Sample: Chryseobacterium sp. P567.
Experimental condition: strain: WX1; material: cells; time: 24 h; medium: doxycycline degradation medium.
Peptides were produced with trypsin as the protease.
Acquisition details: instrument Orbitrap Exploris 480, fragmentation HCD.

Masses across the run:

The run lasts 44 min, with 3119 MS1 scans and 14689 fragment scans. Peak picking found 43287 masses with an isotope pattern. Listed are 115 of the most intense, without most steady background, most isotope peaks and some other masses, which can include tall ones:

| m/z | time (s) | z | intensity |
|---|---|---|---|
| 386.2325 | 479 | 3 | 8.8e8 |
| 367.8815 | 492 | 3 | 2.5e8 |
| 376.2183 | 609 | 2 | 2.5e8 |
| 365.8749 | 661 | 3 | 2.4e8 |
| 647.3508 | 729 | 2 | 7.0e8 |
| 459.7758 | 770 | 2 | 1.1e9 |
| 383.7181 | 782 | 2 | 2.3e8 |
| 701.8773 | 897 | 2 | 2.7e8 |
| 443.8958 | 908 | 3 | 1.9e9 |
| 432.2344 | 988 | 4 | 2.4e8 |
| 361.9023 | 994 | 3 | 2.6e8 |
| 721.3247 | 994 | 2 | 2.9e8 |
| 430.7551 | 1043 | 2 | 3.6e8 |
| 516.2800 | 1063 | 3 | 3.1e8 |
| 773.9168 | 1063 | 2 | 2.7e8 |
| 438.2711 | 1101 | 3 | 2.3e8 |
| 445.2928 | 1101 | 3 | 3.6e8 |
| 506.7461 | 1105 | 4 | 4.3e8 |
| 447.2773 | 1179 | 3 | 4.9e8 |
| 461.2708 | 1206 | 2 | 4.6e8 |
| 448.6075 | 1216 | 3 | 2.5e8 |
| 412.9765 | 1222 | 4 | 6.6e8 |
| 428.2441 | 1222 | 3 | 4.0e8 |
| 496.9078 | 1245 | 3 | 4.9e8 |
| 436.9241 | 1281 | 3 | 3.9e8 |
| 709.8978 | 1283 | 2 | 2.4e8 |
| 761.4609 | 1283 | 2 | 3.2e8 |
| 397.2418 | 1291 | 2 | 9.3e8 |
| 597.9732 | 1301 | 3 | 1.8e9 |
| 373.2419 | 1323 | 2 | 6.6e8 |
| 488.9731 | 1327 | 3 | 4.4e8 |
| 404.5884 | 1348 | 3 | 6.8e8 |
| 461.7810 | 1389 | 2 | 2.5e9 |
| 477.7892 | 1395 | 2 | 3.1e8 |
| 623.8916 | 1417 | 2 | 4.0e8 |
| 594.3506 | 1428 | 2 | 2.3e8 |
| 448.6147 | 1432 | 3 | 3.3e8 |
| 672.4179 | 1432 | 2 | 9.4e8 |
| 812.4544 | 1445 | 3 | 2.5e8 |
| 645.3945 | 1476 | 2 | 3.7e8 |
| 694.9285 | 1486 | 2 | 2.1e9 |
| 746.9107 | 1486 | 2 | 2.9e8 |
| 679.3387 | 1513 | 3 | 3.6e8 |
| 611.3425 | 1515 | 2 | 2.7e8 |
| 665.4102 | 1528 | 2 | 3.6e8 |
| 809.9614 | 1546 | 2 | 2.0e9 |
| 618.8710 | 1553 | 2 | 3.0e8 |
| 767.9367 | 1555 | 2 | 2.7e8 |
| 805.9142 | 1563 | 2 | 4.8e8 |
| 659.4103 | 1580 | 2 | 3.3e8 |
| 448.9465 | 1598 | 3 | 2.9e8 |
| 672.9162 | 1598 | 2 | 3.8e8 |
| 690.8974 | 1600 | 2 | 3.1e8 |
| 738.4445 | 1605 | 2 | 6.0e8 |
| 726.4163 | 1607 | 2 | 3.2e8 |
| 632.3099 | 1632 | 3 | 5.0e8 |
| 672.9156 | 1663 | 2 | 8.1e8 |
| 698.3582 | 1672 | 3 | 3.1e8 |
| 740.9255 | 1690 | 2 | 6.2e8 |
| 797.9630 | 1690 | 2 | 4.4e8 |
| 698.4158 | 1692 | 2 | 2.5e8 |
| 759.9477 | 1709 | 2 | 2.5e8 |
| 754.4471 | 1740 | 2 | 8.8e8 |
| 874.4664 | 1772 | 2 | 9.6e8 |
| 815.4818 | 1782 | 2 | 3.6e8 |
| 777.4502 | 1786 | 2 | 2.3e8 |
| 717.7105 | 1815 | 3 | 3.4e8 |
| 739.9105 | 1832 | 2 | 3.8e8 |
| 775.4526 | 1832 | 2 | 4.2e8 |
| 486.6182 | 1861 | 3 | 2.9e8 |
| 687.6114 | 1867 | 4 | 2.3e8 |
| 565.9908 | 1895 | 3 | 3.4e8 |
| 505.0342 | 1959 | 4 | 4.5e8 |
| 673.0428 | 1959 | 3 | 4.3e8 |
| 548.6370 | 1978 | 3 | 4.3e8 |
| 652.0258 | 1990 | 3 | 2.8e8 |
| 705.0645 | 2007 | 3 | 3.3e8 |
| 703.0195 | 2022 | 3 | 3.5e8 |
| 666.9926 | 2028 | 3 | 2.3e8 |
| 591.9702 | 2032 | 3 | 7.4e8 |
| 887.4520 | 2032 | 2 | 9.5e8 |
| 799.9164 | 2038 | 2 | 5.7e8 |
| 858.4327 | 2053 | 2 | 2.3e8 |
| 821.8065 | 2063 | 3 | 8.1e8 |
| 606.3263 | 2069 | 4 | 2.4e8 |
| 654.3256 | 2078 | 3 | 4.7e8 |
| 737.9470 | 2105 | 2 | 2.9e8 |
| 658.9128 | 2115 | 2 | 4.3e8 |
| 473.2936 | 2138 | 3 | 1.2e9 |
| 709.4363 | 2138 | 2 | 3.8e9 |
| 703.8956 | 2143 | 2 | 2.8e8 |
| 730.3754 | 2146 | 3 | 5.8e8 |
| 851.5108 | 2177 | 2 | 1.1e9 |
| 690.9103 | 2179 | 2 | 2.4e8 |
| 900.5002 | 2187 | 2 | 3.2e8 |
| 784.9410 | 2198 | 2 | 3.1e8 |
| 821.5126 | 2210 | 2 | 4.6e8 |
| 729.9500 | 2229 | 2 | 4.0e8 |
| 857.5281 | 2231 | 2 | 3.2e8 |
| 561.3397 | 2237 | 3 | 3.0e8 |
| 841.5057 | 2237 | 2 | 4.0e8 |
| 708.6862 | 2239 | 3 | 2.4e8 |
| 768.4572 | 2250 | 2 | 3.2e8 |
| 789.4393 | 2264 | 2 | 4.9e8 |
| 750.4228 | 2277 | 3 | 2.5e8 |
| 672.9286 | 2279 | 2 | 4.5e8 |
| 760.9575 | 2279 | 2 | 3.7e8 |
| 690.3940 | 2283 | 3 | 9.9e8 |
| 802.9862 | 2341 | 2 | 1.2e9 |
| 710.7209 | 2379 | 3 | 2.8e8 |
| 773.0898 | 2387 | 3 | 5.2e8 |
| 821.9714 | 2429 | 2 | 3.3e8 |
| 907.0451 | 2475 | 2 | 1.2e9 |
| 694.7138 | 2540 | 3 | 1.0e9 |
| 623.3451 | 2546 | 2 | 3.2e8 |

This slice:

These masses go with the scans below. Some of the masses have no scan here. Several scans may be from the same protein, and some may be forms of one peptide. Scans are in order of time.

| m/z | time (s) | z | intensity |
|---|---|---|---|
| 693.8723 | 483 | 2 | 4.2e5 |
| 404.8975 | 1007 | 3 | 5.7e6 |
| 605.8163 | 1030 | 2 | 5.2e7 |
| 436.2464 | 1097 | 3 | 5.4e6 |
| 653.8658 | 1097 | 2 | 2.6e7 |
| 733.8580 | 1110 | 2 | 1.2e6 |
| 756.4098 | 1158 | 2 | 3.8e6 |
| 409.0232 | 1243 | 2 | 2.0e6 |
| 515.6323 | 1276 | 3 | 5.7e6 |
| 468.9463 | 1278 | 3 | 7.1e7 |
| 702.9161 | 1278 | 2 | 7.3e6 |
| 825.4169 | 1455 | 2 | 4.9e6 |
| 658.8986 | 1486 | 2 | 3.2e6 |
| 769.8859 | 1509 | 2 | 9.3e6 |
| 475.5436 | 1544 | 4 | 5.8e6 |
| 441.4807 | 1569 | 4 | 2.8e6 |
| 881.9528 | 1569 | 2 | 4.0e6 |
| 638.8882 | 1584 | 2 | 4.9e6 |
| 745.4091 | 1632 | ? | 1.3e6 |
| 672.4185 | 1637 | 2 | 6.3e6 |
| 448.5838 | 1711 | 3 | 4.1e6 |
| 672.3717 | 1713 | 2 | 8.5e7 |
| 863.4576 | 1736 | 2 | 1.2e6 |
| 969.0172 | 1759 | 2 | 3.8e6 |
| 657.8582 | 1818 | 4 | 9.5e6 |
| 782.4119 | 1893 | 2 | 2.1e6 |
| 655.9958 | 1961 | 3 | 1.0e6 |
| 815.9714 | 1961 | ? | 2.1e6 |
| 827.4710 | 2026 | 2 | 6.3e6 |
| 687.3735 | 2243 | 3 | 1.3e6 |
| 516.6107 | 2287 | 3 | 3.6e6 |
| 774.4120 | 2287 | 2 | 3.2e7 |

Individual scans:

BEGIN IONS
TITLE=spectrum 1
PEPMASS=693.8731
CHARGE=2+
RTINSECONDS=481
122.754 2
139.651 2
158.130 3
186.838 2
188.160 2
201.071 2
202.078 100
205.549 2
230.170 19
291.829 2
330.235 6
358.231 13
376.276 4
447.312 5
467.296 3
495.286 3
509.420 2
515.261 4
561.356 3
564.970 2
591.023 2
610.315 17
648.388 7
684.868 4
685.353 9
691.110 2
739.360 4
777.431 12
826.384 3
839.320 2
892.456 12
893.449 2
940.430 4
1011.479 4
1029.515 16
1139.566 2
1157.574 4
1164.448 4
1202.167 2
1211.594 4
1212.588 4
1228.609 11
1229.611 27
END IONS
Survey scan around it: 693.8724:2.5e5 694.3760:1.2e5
Peptide call: [+229.1629]-QHDESNAK[+229.1629] (prob. 99%)
Marked peaks: intact tag (230.170), a1 (330.235), b1 (358.231), y1 (376.276), y2 (447.312), a2 (467.296), b2 (495.286), y7++ (515.261), y3 (561.356), b3 (610.315), y4 (648.388), p-H2O++ (684.868), p-NH3++ (685.353), b4 (739.360), y5 (777.431), b5 (826.384), y6 (892.456), b6 (940.430), b7 (1011.479), y7 (1029.515)

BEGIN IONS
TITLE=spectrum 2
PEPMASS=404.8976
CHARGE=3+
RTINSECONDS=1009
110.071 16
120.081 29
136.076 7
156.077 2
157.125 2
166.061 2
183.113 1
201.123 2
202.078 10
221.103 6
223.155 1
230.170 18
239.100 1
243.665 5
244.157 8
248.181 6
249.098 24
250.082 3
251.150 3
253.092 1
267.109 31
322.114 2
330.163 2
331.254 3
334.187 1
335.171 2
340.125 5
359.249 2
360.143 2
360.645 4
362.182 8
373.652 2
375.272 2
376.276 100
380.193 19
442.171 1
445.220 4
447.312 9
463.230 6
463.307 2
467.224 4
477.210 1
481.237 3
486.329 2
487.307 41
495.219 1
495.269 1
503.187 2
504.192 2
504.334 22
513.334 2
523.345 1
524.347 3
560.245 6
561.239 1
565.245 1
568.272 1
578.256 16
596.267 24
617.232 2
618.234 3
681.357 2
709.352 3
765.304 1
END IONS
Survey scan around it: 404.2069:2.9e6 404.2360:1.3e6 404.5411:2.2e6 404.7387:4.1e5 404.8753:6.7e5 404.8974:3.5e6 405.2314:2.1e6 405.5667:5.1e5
Peptide call: EHLTDLQK[+229.1629] (prob. 99%)
Marked peaks: Imm-H (110.071), internal HL-CO (223.155), intact tag (230.170), y2-NH3++ (244.157), b2-H2O (249.098), internal HL (251.150), b2 (267.109), internal LTD (330.163), y1-NH3 (359.249), b3-H2O (362.182), y1 (376.276), b3 (380.193), b4-H2O (463.230), internal HLTD (467.224), b4 (481.237), y2-NH3 (487.307), y2 (504.334), a5 (568.272), b5-H2O (578.256), b5 (596.267), a6 (681.357), b6 (709.352)

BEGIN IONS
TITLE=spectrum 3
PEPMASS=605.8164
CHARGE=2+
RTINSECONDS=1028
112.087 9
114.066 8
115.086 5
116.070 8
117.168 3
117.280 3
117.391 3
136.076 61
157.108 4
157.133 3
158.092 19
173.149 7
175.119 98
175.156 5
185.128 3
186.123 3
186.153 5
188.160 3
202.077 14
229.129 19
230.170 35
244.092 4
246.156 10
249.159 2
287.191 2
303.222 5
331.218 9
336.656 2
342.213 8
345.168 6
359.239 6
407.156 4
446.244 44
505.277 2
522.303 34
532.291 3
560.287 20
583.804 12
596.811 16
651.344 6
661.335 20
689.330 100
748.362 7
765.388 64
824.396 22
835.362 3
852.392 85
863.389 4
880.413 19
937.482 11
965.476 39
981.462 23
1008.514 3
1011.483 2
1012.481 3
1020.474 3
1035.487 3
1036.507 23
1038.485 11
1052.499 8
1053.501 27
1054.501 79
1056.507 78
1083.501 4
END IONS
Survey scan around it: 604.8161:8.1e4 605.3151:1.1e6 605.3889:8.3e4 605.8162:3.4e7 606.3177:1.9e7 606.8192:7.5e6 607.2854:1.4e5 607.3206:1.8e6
Peptide call: [+229.1629]-TDNEYLAR (prob. 99%)
Marked peaks: Imm-R-NH3 (112.087), Imm-Y (136.076), y1-H2O (157.108), internal LA-CO (157.133), y1-NH3 (158.092), y1 (175.119), internal LA (185.128), y2-NH3 (229.129), intact tag (230.170), internal NE (244.092), y2 (246.156), a1 (303.222), b1 (331.218), y3-NH3 (342.213), y3 (359.239), internal NEY (407.156), b2 (446.244), y4-NH3 (505.277), y4 (522.303), a3 (532.291), b3 (560.287), p-H2O++ (596.811), y5 (651.344), a4 (661.335), b4 (689.330), y6-NH3 (748.362), y6 (765.388), a5 (824.396), b5-NH3 (835.362), b5 (852.392), y7-NH3 (863.389), y7 (880.413), a6 (937.482), b6 (965.476), a7 (1008.514), b7 (1036.507)

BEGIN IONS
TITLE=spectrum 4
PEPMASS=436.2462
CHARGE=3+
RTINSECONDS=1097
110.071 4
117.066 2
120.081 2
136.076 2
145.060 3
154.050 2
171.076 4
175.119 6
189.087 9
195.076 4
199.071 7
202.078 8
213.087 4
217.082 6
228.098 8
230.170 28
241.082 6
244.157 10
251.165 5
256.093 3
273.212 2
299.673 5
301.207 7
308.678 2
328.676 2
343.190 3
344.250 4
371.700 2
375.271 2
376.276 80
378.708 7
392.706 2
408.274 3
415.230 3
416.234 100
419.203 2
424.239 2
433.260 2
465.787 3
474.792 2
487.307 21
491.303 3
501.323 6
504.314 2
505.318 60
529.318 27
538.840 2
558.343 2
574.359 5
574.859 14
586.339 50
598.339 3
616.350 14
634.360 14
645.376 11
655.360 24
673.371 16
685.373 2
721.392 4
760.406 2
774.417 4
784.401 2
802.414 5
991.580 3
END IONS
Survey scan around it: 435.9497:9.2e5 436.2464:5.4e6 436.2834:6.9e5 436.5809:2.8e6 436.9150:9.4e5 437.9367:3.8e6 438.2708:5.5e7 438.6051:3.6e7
Peptide call: [+229.1629]-ADIGSEEK[+229.1629] (prob. 99%)
Marked peaks: internal GS-CO (117.066), internal GS (145.060), internal SE-CO (189.087), internal SE-H2O (199.071), internal SE (217.082), intact tag (230.170), y2-H2O++ (244.157), a1 (273.212), b1 (301.207), y3-H2O++ (308.678), y1 (376.276), b2 (416.234), y2-H2O (487.307), a3 (501.323), y2 (505.318), b3 (529.318), a4 (558.343), b4 (586.339), y3-H2O (616.350), y3 (634.360), a5 (645.376), b5-H2O (655.360), b5 (673.371), y4 (721.392), y5-H2O (760.406), a6 (774.417), b6-H2O (784.401), b6 (802.414)

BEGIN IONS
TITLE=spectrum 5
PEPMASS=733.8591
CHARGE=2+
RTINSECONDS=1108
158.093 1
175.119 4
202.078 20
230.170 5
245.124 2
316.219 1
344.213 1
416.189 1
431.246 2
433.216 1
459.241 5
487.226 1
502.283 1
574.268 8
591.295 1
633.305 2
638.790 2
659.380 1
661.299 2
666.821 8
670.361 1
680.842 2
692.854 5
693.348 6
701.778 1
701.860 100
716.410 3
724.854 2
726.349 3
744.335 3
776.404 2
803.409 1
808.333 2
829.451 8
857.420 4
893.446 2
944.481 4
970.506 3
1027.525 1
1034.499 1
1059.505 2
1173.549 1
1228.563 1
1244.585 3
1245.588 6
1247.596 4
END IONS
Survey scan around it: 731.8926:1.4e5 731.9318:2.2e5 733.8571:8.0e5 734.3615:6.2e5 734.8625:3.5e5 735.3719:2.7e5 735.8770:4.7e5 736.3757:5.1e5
Peptide call: [+229.1629]-NDDSM[+15.9949]LLGNSR (prob. 90%)
Marked peaks: y1-NH3 (158.093), y1 (175.119), intact tag (230.170), y2-NH3 (245.124), a1 (316.219), b1 (344.213), y4-NH3 (416.189), a2 (431.246), y4 (433.216), b2 (459.241), b3 (574.268), a4 (633.305), y6 (659.380), b4 (661.299), p-CH4SO++ (701.860), p-H2O++ (724.854), b5-CH4SO (744.335), b5 (808.333), y8-CH4SO (829.451), b6-CH4SO (857.420), y8 (893.446), y9-CH4SO (944.481), b7-CH4SO (970.506), b8-CH4SO (1027.525), b7 (1034.499), y10-CH4SO (1059.505)

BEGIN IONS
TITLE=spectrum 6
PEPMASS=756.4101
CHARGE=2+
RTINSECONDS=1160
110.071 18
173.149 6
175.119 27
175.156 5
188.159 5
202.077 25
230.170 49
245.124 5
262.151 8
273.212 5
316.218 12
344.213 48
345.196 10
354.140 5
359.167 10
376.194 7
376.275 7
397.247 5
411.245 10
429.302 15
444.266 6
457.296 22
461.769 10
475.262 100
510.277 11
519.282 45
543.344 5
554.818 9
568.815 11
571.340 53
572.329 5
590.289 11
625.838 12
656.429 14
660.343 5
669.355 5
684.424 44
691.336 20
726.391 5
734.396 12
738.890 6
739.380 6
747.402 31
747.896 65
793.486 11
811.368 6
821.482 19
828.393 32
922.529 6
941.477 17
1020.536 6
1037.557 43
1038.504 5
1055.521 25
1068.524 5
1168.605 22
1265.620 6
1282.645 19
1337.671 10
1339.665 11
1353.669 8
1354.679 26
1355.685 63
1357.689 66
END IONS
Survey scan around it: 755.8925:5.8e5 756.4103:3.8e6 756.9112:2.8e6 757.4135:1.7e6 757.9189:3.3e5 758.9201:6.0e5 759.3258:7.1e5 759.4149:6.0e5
Peptide call: [+229.1629]-NLNLHTDVNSR (prob. 99%)
Marked peaks: Imm-H (110.071), y1 (175.119), intact tag (230.170), y2-NH3 (245.124), y2 (262.151), a1 (316.218), b1 (344.213), internal HTD (354.140), y3-NH3 (359.167), y3 (376.194), b5++ (411.245), a2 (429.302), b2 (457.296), b6++ (461.769), y4 (475.262), b7-H2O++ (510.277), b7++ (519.282), a3 (543.344), b8++ (568.815), b3 (571.340), y5 (590.289), b9++ (625.838), a4 (656.429), b10-H2O++ (660.343), b10++ (669.355), b4 (684.424), y6 (691.336), p-H2O++ (747.402), p-NH3++ (747.896), a5 (793.486), y7-NH3 (811.368), b5 (821.482), y7 (828.393), b6 (922.529), y8 (941.477), b7-NH3 (1020.536), b7 (1037.557), y9-NH3 (1038.504), y9 (1055.521), y10 (1168.605)

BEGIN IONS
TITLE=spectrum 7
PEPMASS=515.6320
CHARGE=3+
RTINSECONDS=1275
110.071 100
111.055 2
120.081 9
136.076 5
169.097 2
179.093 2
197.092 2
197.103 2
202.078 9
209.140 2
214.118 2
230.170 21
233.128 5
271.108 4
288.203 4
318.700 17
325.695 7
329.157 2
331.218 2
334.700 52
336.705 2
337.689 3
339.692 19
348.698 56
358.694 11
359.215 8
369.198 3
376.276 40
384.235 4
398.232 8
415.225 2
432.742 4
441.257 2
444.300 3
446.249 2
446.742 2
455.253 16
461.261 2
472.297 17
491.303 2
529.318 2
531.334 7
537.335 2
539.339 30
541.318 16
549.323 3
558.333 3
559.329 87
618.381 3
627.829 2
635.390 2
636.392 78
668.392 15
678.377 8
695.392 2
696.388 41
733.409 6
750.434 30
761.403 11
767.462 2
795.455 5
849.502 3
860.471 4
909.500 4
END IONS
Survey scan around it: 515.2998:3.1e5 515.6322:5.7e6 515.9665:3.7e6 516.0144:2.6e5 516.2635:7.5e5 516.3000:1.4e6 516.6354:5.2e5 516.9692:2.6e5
Peptide call: [+229.1629]-ELSHVNPYK[+229.1629] (prob. 99%)
Marked peaks: Imm-H (110.071), Imm-Y (136.076), internal VN (214.118), intact tag (230.170), y3++ (318.700), a1 (331.218), b4-H2O++ (339.692), b4++ (348.698), b1 (359.215), y1 (376.276), b5++ (398.232), a2 (444.300), b6-H2O++ (446.249), b6-NH3++ (446.742), b6++ (455.253), b2 (472.297), a3 (531.334), y2 (539.339), b3-H2O (541.318), b3 (559.329), y3-H2O (618.381), y3 (636.392), a4 (668.392), b4-H2O (678.377), b4 (696.388), y4-NH3 (733.409), y4 (750.434), a5 (767.462), b5 (795.455), y5 (849.502), b6 (909.500)

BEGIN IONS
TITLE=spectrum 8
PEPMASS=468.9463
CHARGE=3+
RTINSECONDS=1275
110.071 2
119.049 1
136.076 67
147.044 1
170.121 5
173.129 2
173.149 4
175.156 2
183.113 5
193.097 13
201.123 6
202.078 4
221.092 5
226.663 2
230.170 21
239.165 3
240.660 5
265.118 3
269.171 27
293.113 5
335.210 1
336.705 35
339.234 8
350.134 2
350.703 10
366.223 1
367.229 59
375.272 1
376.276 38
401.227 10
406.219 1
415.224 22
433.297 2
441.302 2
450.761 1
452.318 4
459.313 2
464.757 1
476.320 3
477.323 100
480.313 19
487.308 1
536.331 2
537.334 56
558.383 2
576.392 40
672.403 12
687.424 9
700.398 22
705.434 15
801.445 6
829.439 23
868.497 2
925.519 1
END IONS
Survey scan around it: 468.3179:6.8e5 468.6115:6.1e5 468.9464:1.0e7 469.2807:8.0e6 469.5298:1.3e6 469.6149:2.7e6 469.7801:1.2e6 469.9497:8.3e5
Peptide call: [+229.1629]-HIGYEVTK[+229.1629] (prob. 99%)
Marked peaks: Imm-H (110.071), Imm-Y (136.076), internal VT-CO (173.129), internal VT-H2O (183.113), internal GY-CO (193.097), internal VT (201.123), internal GY (221.092), intact tag (230.170), y2++ (239.165), b2++ (240.660), internal YE-CO (265.118), b3++ (269.171), internal YE (293.113), a1 (339.234), internal GYE (350.134), b4++ (350.703), b1 (367.229), y1 (376.276), b5-H2O++ (406.219), b5++ (415.224), a2 (452.318), y2-H2O (459.313), b6++ (464.757), y2 (477.323), b2 (480.313), b3 (537.334), y3-H2O (558.383), y3 (576.392), a4 (672.403), y4-H2O (687.424), b4 (700.398), y4 (705.434), a5 (801.445), b5 (829.439), y5 (868.497), y6 (925.519)

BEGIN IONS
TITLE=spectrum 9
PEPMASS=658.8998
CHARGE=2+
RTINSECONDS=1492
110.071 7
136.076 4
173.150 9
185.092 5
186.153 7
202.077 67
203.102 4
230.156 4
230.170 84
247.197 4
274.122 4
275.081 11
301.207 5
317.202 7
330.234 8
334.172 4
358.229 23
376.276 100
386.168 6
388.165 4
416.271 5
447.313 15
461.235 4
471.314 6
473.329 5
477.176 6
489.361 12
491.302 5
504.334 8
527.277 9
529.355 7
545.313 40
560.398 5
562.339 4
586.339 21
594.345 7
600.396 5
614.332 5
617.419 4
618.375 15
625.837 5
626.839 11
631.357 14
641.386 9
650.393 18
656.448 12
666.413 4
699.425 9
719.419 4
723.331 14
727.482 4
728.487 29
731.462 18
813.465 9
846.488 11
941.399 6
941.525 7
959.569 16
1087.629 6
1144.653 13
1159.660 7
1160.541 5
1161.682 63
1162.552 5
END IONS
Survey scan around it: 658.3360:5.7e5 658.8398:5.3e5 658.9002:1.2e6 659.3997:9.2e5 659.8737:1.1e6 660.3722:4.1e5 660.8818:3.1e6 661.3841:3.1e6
Peptide call: [+229.1629]-QLDGIGQK[+229.1629] (prob. 35%) / [+229.1629]-QLDIGGQK[+229.1629] (prob. 15%)
Marked peaks (best match): intact tag (230.170), a1 (330.234), b1 (358.229), y1 (376.276), b2 (471.314), y2 (504.334), b3 (586.339), p-NH3++ (650.393), y5 (731.462), b6 (813.465), y6 (846.488), b7 (941.525), y7 (959.569)

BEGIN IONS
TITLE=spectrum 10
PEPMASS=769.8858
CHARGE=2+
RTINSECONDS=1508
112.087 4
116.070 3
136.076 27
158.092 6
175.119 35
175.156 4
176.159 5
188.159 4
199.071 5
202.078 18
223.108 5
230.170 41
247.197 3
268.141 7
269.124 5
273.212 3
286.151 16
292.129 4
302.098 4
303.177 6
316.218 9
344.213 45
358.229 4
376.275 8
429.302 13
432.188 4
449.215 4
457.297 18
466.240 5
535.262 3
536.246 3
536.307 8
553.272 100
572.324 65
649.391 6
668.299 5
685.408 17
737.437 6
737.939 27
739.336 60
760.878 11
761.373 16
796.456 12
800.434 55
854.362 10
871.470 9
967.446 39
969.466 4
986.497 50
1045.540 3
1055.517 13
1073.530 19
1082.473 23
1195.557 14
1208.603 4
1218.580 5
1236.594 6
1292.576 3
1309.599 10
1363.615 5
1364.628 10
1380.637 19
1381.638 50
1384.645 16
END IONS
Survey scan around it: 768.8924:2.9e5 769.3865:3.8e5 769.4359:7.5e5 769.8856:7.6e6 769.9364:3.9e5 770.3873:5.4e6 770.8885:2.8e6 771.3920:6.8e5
Peptide call: [+229.1629]-NIDIDADSYQR (prob. 99%)
Marked peaks: Imm-R-NH3 (112.087), Imm-Y (136.076), y1-NH3 (158.092), y1 (175.119), intact tag (230.170), y2-NH3 (286.151), internal YQ (292.129), internal DAD (302.098), y2 (303.177), a1 (316.218), b1 (344.213), a2 (429.302), y3-NH3 (449.215), b2 (457.297), y3 (466.240), y4-H2O (535.262), y4-NH3 (536.246), y4 (553.272), b3 (572.324), y5 (668.299), b4 (685.408), y6 (739.336), p-H2O++ (760.878), p-NH3++ (761.373), b5 (800.434), y7 (854.362), b6 (871.470), y8 (967.446), b7-NH3 (969.466), b7 (986.497), a8 (1045.540), b8-H2O (1055.517), b8 (1073.530), y9 (1082.473), y10 (1195.557), a9 (1208.603), b9-H2O (1218.580), b9 (1236.594)

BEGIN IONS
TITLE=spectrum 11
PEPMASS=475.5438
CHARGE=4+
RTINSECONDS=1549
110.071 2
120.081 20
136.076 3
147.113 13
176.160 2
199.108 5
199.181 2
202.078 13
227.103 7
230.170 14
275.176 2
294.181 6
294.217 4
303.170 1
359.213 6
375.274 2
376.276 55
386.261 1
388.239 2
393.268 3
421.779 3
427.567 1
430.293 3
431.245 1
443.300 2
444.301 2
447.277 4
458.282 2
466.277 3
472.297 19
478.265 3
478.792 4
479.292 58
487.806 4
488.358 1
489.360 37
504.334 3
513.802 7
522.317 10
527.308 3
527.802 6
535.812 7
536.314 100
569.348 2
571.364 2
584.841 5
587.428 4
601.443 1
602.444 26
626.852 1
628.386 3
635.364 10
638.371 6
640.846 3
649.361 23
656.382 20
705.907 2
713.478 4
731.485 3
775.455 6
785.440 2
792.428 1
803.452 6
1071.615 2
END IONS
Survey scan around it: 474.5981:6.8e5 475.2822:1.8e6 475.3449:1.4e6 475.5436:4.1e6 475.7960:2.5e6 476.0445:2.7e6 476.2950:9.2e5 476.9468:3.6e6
Peptide call: [+229.1629]-K[+229.1629]PTGDNPELIK[+229.1629] (prob. 99%)
Marked peaks: internal PT (199.108), internal PE (227.103), intact tag (230.170), b1++ (294.217), y1 (376.276), b3++ (393.268), b4++ (421.779), b5++ (479.292), y2 (489.360), b6-H2O++ (527.308), b6-NH3++ (527.802), b6++ (536.314), b7++ (584.841), b1 (587.428), y3 (602.444), b8-NH3++ (640.846), b8++ (649.361), b9++ (705.907), y4-H2O (713.478), y4 (731.485), b6 (1071.615)

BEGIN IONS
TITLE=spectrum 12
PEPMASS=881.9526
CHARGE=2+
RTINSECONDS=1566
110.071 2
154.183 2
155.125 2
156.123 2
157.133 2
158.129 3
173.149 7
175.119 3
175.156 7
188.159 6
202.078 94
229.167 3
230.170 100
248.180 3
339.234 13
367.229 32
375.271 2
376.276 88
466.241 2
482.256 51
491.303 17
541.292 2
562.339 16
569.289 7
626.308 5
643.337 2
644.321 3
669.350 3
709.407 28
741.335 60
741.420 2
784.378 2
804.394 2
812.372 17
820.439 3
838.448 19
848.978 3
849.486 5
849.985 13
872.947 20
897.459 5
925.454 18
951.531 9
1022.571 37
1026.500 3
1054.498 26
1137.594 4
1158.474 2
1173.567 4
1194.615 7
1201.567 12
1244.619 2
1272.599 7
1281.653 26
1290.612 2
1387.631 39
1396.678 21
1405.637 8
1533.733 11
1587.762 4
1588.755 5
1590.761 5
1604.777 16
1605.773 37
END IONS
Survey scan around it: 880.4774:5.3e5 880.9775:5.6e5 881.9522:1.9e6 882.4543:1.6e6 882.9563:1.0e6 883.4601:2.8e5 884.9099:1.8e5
Peptide call: [+229.1629]-HDSGDALEFADK[+229.1629] (prob. 99%)
Marked peaks: Imm-H (110.071), intact tag (230.170), a1 (339.234), b1 (367.229), y1 (376.276), b2 (482.256), y2 (491.303), a3 (541.292), y3 (562.339), b3 (569.289), b4 (626.308), y4 (709.407), b5 (741.335), a6 (784.378), b6 (812.372), y5-H2O (820.439), y5 (838.448), p-H2O++ (872.947), a7 (897.459), b7 (925.454), y6 (951.531), y7 (1022.571), a8 (1026.500), b8 (1054.498), y8 (1137.594), a9 (1173.567), y9 (1194.615), b9 (1201.567), b10 (1272.599), y10 (1281.653), b11 (1387.631), y11 (1396.678)

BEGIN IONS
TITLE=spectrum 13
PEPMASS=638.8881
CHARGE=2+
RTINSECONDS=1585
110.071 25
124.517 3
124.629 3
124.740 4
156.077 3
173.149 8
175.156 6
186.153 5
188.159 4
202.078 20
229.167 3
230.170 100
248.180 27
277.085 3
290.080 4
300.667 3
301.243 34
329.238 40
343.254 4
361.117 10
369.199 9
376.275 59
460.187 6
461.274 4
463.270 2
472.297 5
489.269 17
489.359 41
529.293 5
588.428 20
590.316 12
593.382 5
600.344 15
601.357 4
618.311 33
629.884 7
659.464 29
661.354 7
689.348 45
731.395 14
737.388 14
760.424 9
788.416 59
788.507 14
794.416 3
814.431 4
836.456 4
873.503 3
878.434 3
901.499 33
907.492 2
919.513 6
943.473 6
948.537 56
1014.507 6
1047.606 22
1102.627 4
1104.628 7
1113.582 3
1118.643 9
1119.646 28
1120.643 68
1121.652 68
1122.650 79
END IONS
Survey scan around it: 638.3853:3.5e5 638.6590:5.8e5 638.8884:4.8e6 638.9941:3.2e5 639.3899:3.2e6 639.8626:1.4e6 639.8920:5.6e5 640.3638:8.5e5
Peptide call: [+229.1629]-VC[+57.0215]EAVIK[+229.1629] (prob. 99%)
Marked peaks: intact tag (230.170), internal C[+57.0215]E (290.080), a1 (301.243), b1 (329.238), internal C[+57.0215]EA (361.117), y1 (376.275), internal C[+57.0215]EAV (460.187), a2 (461.274), b2 (489.269), y2 (489.359), y3 (588.428), a3 (590.316), b3 (618.311), p-H2O++ (629.884), y4 (659.464), a4 (661.354), b4 (689.348), a5 (760.424), b5 (788.416), y5 (788.507), a6 (873.503), b6 (901.499), y6 (948.537)

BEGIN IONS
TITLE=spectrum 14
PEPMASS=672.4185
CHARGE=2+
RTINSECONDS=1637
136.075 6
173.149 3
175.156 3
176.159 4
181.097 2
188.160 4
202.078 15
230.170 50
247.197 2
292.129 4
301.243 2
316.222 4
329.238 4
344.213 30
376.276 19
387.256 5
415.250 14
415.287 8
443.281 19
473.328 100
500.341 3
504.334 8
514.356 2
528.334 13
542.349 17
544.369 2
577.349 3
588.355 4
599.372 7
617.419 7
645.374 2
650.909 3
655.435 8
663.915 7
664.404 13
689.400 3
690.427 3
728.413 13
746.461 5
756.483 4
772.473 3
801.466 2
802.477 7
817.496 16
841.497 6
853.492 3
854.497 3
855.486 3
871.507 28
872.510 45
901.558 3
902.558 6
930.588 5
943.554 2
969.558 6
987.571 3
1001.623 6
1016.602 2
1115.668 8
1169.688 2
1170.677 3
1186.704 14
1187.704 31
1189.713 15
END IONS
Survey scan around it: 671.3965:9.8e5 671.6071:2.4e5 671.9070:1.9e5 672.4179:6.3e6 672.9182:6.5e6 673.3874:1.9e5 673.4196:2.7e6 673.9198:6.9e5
Peptide call: [+229.1629]-NVVLTDPK[+229.1629] (prob. 99%)
Marked peaks: intact tag (230.170), a1 (316.222), b1 (344.213), y1 (376.276), a2 (415.287), b2 (443.281), y2 (473.328), a3 (514.356), b3 (542.349), y3 (588.355), b4 (655.435), y4 (689.400), b5 (756.483), b6-H2O (853.492), b6 (871.507), y6 (901.558)
Probably mixed in: [+229.1629]-NAIAEIQK[+229.1629] (2+), giving b2 (415.250), y2 (504.334), b3 (528.334), b4 (599.372), y3 (617.419), b5 (728.413), y4 (746.461), y5 (817.496), b6 (841.497), y6 (930.588), b7 (969.558), y7 (1001.623)

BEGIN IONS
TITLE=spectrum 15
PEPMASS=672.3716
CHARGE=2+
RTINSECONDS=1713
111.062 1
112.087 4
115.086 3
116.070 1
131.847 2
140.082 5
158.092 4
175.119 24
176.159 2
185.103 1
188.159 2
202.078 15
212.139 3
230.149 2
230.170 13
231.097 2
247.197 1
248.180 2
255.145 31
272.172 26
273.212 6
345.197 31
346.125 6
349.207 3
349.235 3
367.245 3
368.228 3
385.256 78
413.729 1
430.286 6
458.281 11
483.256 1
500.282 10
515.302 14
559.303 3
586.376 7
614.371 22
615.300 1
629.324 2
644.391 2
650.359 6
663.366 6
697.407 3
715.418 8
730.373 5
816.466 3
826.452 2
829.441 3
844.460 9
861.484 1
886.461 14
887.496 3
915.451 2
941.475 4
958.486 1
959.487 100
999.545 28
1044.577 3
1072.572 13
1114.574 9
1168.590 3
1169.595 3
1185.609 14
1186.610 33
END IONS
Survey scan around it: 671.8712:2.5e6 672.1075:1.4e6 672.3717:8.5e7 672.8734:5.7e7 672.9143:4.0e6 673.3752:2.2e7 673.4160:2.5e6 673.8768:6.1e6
Peptide call: [+229.1629]-DLGVTEDIPR (prob. 99%)
Marked peaks: Imm-R-NH3 (112.087), y1-NH3 (158.092), y1 (175.119), intact tag (230.170), internal TE (231.097), y2-NH3 (255.145), y2 (272.172), b1 (345.197), internal TED (346.125), y3-H2O (367.245), y3-NH3 (368.228), y3 (385.256), a2 (430.286), b2 (458.281), y4-NH3 (483.256), y4 (500.282), b3 (515.302), a4 (586.376), b4 (614.371), y5 (629.324), p-H2O++ (663.366), b5-H2O (697.407), b5 (715.418), y6 (730.373), a6 (816.466), b6-H2O (826.452), y7 (829.441), b6 (844.460), y8 (886.461), b7-H2O (941.475), b7 (959.487), y9 (999.545), a8 (1044.577), b8 (1072.572)

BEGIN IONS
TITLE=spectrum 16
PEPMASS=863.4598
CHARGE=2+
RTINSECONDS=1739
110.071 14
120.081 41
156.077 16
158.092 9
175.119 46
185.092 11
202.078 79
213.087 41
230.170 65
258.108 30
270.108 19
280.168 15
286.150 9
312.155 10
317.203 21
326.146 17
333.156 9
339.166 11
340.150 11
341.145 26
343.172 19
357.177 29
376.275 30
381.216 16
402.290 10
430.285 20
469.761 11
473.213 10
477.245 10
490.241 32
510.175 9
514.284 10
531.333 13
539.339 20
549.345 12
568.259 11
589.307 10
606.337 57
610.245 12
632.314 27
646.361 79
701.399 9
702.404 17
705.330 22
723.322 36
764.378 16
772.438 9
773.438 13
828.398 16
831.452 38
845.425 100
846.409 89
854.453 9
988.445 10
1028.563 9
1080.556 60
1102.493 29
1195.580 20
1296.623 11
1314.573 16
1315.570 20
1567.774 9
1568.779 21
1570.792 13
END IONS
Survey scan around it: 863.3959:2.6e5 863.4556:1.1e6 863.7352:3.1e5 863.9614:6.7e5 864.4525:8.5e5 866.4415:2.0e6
Peptide call: [+229.1629]-SITDGYSAYYK[+229.1629] (prob. 99%)
Marked peaks: intact tag (230.170), b1 (317.203), y1 (376.275), a2 (402.290), b2 (430.285), b3 (531.333), y2 (539.339), b4 (646.361), y3 (702.404), y4 (773.438), p-H2O++ (854.453), y7 (1080.556), y8 (1195.580), y9 (1296.623)

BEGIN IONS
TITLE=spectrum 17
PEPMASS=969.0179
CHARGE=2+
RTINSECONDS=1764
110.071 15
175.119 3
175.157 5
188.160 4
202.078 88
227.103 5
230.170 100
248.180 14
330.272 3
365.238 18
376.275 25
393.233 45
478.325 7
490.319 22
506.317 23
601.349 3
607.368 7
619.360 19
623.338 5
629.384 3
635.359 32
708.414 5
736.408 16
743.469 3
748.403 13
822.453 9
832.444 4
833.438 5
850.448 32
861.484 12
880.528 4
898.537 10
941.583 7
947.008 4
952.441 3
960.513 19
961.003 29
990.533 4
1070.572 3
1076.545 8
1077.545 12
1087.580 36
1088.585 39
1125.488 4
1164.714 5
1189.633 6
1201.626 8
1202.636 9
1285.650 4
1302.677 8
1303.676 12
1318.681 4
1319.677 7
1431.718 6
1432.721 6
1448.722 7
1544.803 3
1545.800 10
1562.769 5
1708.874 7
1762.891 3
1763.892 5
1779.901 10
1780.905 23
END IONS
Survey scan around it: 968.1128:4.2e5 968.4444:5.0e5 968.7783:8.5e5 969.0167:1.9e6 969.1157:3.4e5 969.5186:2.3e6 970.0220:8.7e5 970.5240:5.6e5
Peptide call: [+229.1629]-YLETNPELEENK[+229.1629] (prob. 99%)
Marked peaks: internal PE (227.103), intact tag (230.170), a1 (365.238), y1 (376.275), b1 (393.233), a2 (478.325), y2 (490.319), b2 (506.317), y3-H2O (601.349), a3 (607.368), y3 (619.360), b3 (635.359), a4 (708.414), b4 (736.408), y4 (748.403), a5 (822.453), b5-H2O (832.444), b5 (850.448), y5 (861.484), p-NH3++ (960.513), y6 (990.533), b7 (1076.545), y7 (1087.580), y7 isotope (1088.585), b8 (1189.633), y8 (1201.626), y8 isotope (1202.636), y9-NH3 (1285.650), y9 (1302.677), y9 isotope (1303.676), b9 (1318.681), b9 isotope (1319.677), y10 (1431.718), y10 isotope (1432.721), y11 (1544.803)

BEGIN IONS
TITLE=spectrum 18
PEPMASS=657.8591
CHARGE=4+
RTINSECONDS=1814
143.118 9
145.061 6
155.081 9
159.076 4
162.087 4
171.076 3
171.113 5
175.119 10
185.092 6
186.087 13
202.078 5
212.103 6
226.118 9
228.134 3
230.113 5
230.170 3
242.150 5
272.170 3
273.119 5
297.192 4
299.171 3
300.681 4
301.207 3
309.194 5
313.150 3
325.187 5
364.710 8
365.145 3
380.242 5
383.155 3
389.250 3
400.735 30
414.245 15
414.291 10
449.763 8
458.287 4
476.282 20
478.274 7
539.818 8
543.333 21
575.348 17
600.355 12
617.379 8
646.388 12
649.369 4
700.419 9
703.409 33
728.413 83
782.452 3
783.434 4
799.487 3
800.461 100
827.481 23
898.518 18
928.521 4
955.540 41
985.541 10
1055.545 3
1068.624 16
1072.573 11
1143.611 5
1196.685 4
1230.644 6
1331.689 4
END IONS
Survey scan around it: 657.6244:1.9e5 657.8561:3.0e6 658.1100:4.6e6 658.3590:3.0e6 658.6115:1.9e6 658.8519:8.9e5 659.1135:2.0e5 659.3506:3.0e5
Peptide call: [+229.1629]-ALEGQVAGIQTTSASGQPGAVSTIR (prob. 99%)
Marked peaks: internal VA-CO (143.118), internal SG (145.061), internal PG (155.081), internal SA (159.076), internal VA (171.113), y1 (175.119), internal GQ (186.087), internal QT-H2O (212.103), internal QP (226.118), internal QV (228.134), internal QT (230.113), intact tag (230.170), internal IQ (242.150), internal SGQ (273.119), internal QVA (299.171), b1 (301.207), internal PGAV (325.187), y3 (389.250), y8++ (400.735), b2 (414.291), y4 (476.282), b3 (543.333), y5 (575.348), b4 (600.355), y6 (646.388), a5 (700.419), y7 (703.409), b5 (728.413), y8-H2O (782.452), y8-NH3 (783.434), a6 (799.487), y8 (800.461), b6 (827.481), b7 (898.518), y9 (928.521), b8 (955.540), y10 (985.541), y11-NH3 (1055.545), b9 (1068.624), y11 (1072.573), y12 (1143.611), b10 (1196.685), y13 (1230.644), y14 (1331.689)

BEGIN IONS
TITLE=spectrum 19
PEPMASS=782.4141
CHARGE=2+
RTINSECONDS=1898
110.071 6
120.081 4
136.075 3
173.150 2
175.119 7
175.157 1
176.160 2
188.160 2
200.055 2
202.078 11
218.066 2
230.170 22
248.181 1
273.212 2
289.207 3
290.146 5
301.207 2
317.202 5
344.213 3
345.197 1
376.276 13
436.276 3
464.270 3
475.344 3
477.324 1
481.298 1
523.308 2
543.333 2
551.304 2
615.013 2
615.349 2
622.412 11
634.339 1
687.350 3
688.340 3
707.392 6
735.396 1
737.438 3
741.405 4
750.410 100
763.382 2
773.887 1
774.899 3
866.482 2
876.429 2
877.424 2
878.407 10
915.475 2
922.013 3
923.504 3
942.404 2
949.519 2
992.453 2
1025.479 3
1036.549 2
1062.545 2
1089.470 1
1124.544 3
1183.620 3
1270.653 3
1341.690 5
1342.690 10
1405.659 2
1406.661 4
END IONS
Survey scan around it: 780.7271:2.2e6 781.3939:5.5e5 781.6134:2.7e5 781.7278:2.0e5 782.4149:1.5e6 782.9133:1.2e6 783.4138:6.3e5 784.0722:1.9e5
Peptide call: [+229.1629]-SFSM[+15.9949]EDFVK[+229.1629] (prob. 90%)
Marked peaks: Imm-F (120.081), intact tag (230.170), a1 (289.207), b1 (317.202), y1 (376.276), a2 (436.276), b2 (464.270), y2 (475.344), a3 (523.308), b3 (551.304), y3 (622.412), b4-CH4SO (634.339), y4 (737.438), p-CH4SO++ (750.410), b5-CH4SO (763.382), y5 (866.482), b6-CH4SO (878.407), b6 (942.404), y6-CH4SO (949.519), b7-CH4SO (1025.479), y7-CH4SO (1036.549), b7 (1089.470), b8-CH4SO (1124.544), y8-CH4SO (1183.620)

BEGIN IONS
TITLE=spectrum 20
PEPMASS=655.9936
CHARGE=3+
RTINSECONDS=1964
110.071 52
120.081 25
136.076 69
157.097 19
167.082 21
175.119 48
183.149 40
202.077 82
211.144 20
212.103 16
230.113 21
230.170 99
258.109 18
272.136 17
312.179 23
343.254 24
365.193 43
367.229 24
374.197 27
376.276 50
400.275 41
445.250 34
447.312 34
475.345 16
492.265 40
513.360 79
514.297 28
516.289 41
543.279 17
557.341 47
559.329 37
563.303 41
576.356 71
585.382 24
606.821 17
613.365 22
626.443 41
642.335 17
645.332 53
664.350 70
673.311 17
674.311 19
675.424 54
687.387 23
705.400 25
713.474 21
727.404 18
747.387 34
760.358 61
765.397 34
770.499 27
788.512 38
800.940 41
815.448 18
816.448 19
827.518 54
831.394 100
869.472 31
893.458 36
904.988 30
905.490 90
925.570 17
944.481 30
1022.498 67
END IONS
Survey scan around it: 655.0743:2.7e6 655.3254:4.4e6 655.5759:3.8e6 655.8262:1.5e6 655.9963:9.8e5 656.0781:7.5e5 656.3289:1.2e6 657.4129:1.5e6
Peptide call: [+229.1629]-FDATTQEIADEAGVNR (prob. 99%)
Marked peaks: Imm-F (120.081), y1 (175.119), intact tag (230.170), internal EAG (258.109), y2-NH3 (272.136), y4 (445.250), b2 (492.265), y5 (516.289), b3 (563.303), y6 (645.332), b4 (664.350), b5-H2O (747.387), y7 (760.358), b5 (765.397), y8 (831.394), b6 (893.458), y9 (944.481), b7 (1022.498)

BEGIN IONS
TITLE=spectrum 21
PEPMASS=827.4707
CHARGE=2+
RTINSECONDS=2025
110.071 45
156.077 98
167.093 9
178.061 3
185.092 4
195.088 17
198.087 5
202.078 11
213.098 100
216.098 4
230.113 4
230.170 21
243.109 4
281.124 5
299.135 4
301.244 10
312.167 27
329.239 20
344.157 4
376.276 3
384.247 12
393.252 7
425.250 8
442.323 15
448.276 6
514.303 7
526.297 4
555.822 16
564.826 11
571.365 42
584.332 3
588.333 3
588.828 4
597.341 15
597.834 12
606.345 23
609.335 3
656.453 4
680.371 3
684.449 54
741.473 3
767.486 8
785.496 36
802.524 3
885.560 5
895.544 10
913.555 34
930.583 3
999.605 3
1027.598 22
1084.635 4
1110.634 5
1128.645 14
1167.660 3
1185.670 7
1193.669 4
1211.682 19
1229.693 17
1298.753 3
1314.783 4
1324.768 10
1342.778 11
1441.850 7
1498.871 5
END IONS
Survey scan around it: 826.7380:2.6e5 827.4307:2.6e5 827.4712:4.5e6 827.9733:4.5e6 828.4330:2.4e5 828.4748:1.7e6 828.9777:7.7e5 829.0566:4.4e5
Peptide call: [+229.1629]-VIEITQNTTLVGH (prob. 99%)
Marked peaks: Imm-H (110.071), y1 (156.077), y2-H2O (195.088), internal NT-H2O (198.087), y2 (213.098), internal NT (216.098), internal TQ (230.113), intact tag (230.170), internal QN (243.109), a1 (301.244), y3 (312.167), b1 (329.239), internal TQN (344.157), y4 (425.250), b2 (442.323), y5 (526.297), b3 (571.365), y6-H2O (609.335), a4 (656.453), b4 (684.449), b5-H2O (767.486), b5 (785.496), a6 (885.560), b6-H2O (895.544), b6 (913.555), a7 (999.605), b7 (1027.598), b8-H2O (1110.634), b8 (1128.645), b9-H2O (1211.682), b9 (1229.693), a10 (1314.783), b10-H2O (1324.768), b10 (1342.778), b11 (1441.850), b12 (1498.871)

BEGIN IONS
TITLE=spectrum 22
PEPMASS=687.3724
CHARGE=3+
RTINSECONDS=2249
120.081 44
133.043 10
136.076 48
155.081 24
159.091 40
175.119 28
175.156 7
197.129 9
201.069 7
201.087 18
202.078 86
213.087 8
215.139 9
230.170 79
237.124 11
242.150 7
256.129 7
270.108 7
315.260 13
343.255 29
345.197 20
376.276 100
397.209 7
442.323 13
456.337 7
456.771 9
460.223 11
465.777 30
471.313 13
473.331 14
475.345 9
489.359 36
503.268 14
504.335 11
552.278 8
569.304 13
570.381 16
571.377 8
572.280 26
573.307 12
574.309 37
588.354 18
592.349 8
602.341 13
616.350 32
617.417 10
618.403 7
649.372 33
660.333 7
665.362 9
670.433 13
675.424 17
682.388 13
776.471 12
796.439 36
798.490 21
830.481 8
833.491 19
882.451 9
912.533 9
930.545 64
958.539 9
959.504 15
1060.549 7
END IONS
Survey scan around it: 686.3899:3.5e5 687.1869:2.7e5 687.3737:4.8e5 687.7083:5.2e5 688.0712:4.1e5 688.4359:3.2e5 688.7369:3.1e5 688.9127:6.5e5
Peptide call: QIAQAGLMSMVPGTGEIK[+229.1629] (prob. 99%)
Marked peaks: intact tag (230.170), b2 (242.150), internal PGT (256.129), y1 (376.276), y7-H2O++ (456.771), y7++ (465.777), y2 (489.359), b6-NH3 (552.278), b6 (569.304), y3 (618.403), b7-NH3 (665.362), y4 (675.424), b7 (682.388), y5 (776.471), y6 (833.491), b9-H2O (882.451), y7-H2O (912.533), y7 (930.545)

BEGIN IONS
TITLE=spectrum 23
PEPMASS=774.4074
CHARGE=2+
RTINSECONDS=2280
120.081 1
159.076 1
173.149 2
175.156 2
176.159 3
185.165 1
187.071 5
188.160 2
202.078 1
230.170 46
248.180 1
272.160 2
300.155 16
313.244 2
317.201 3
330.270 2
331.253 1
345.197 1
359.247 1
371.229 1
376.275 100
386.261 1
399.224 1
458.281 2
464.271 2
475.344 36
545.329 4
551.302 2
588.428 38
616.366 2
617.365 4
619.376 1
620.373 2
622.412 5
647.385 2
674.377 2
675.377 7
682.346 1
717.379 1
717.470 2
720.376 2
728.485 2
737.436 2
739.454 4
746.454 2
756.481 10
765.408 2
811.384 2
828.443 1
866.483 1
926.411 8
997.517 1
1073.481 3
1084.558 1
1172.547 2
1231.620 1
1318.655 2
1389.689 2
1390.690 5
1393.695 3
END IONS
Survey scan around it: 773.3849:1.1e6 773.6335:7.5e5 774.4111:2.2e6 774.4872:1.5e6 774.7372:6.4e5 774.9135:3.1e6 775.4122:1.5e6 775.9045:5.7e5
Against scan 19, this peptide measures about 16.01 Da lighter. Shared peaks include that scan's b1, b2, b3, y1, y2, y3, y4 and y5. Moved by the same mass: that scan's b6 to 926.411, b7 to 1073.481.
Peptide call: [+229.1629]-SFSMEDFVK[+229.1629] (prob. 90%)
Marked peaks: Imm-F (120.081), intact tag (230.170), b1 (317.201), y1-NH3 (359.247), y1 (376.275), b2 (464.271), y2 (475.344), b3 (551.302), y3 (622.412), b4 (682.346), y4 (737.436), p-H2O++ (765.408), b5 (811.384), y5 (866.483), b6 (926.411), y6 (997.517), b7 (1073.481), y7 (1084.558), b8 (1172.547), y8 (1231.620)

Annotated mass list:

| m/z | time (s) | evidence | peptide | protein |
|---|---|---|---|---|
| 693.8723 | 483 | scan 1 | [+229.1629]-QHDESNAK[+229.1629] | a variant or close relative of 3'-5' exonuclease (A0A1Z3W5R7) |
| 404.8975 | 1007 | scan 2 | EHLTDLQK[+229.1629] | Peptidoglycan glycosyltransferase (A0A4U8W0J2) |
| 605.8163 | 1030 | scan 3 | [+229.1629]-TDNEYLAR | 2-isopropylmalate synthase (A0A411DMU7) |
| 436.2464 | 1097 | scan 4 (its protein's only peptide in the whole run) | [+229.1629]-ADIGSEEK[+229.1629] | DUF3828 domain-containing protein (A0A411DLK9) (rests on one peptide) |
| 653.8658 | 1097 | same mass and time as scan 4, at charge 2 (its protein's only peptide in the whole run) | [+229.1629]-ADIGSEEK[+229.1629] | DUF3828 domain-containing protein (A0A411DLK9) (rests on one peptide) |
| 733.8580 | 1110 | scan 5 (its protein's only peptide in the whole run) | [+229.1629]-NDDSM[+15.9949]LLGNSR | Type VI secretion system baseplate subunit TssG (A0A411DN49) (rests on one peptide) |
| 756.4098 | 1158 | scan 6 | [+229.1629]-NLNLHTDVNSR | 2-isopropylmalate synthase (A0A411DMU7) |
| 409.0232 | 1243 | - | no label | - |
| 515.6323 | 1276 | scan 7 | [+229.1629]-ELSHVNPYK[+229.1629] | 3',5'-cyclic-nucleotide phosphodiesterase (A0A411DKX1) |
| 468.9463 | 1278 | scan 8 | [+229.1629]-HIGYEVTK[+229.1629] | 2-isopropylmalate synthase (A0A411DMU7) |
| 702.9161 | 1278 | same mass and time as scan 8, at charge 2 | [+229.1629]-HIGYEVTK[+229.1629] | 2-isopropylmalate synthase (A0A411DMU7) |
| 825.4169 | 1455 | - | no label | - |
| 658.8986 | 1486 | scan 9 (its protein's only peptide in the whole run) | [+229.1629]-QLDGIGQK[+229.1629] (only a guess) | dprA, if the peptide is right (rests on one peptide) |
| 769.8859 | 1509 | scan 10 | [+229.1629]-NIDIDADSYQR | Carboxypeptidase-like regulatory domain-containing protein (A0A411DQE6) |
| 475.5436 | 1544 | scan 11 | [+229.1629]-K[+229.1629]PTGDNPELIK[+229.1629] | 3',5'-cyclic-nucleotide phosphodiesterase (A0A411DKX1) |
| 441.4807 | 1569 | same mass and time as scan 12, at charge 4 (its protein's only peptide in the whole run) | [+229.1629]-HDSGDALEFADK[+229.1629] | pncB (rests on one peptide) |
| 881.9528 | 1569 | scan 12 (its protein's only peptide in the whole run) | [+229.1629]-HDSGDALEFADK[+229.1629] | pncB (rests on one peptide) |
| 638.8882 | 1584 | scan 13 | [+229.1629]-VC[+57.0215]EAVIK[+229.1629] | 2-isopropylmalate synthase (A0A411DMU7) |
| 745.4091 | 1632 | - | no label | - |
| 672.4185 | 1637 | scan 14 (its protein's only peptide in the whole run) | [+229.1629]-NVVLTDPK[+229.1629] | Organic solvent tolerance protein OstA (A0A0N0ZSD5) (rests on one peptide) |
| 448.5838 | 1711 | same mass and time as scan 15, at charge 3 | [+229.1629]-DLGVTEDIPR | Peptidoglycan glycosyltransferase (A0A4U8W0J2) |
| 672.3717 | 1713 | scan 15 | [+229.1629]-DLGVTEDIPR | Peptidoglycan glycosyltransferase (A0A4U8W0J2) |
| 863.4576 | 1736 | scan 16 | [+229.1629]-SITDGYSAYYK[+229.1629] | Peptidoglycan glycosyltransferase (A0A4U8W0J2) |
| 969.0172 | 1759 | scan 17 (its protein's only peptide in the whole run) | [+229.1629]-YLETNPELEENK[+229.1629] | N-acetyltransferase (A0A411DPK0) (rests on one peptide) |
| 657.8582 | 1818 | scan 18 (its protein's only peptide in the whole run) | [+229.1629]-ALEGQVAGIQTTSASGQPGAVSTIR | TonB-dependent receptor (A0A411DR24) (rests on one peptide) |
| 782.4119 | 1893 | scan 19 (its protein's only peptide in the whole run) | [+229.1629]-SFSM[+15.9949]EDFVK[+229.1629] | Cation:dicarboxylase symporter family transporter (A0A411DJG8) (rests on one peptide) |
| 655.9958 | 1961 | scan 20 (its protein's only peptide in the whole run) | [+229.1629]-FDATTQEIADEAGVNR | TetR/AcrR family transcriptional regulator (A0A411DQC8) (rests on one peptide) |
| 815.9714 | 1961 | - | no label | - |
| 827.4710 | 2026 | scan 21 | [+229.1629]-VIEITQNTTLVGH | 3'-5' exonuclease (A0A1Z3W5R7) |
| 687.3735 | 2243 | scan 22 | QIAQAGLMSMVPGTGEIK[+229.1629] | Peptidoglycan glycosyltransferase (A0A4U8W0J2) |
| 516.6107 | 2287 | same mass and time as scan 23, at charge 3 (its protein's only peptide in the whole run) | [+229.1629]-SFSMEDFVK[+229.1629] | Cation:dicarboxylase symporter family transporter (A0A411DJG8) (rests on one peptide) |
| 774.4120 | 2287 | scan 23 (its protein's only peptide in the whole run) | [+229.1629]-SFSMEDFVK[+229.1629] | Cation:dicarboxylase symporter family transporter (A0A411DJG8) (rests on one peptide) |

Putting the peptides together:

- Scans 1 and 21: 2 peptides of 3'-5' exonuclease (EG352_14140, A0A1Z3W5R7, Chryseobacterium indologenes) or of its close relatives.
- Scans 2, 15, 16 and 22: 4 peptides of Peptidoglycan glycosyltransferase (EG352_15760, A0A4U8W0J2, Chryseobacterium indologenes). These scans cover residues 285-295, 344-351, 434-451 and 549-558 of its 792 residues.
- Scans 3, 6, 8 and 13: 4 peptides of 2-isopropylmalate synthase (EU348_10975, A0A411DMU7, Chryseobacterium indologenes). These scans cover residues 147-161, 254-264 and 343-350 of its 387 residues.
- Scans 7 and 11: 2 peptides of 3',5'-cyclic-nucleotide phosphodiesterase (EU348_07400, A0A411DKX1, Chryseobacterium indologenes). These scans cover residues 170-178 and 278-288 of its 313 residues.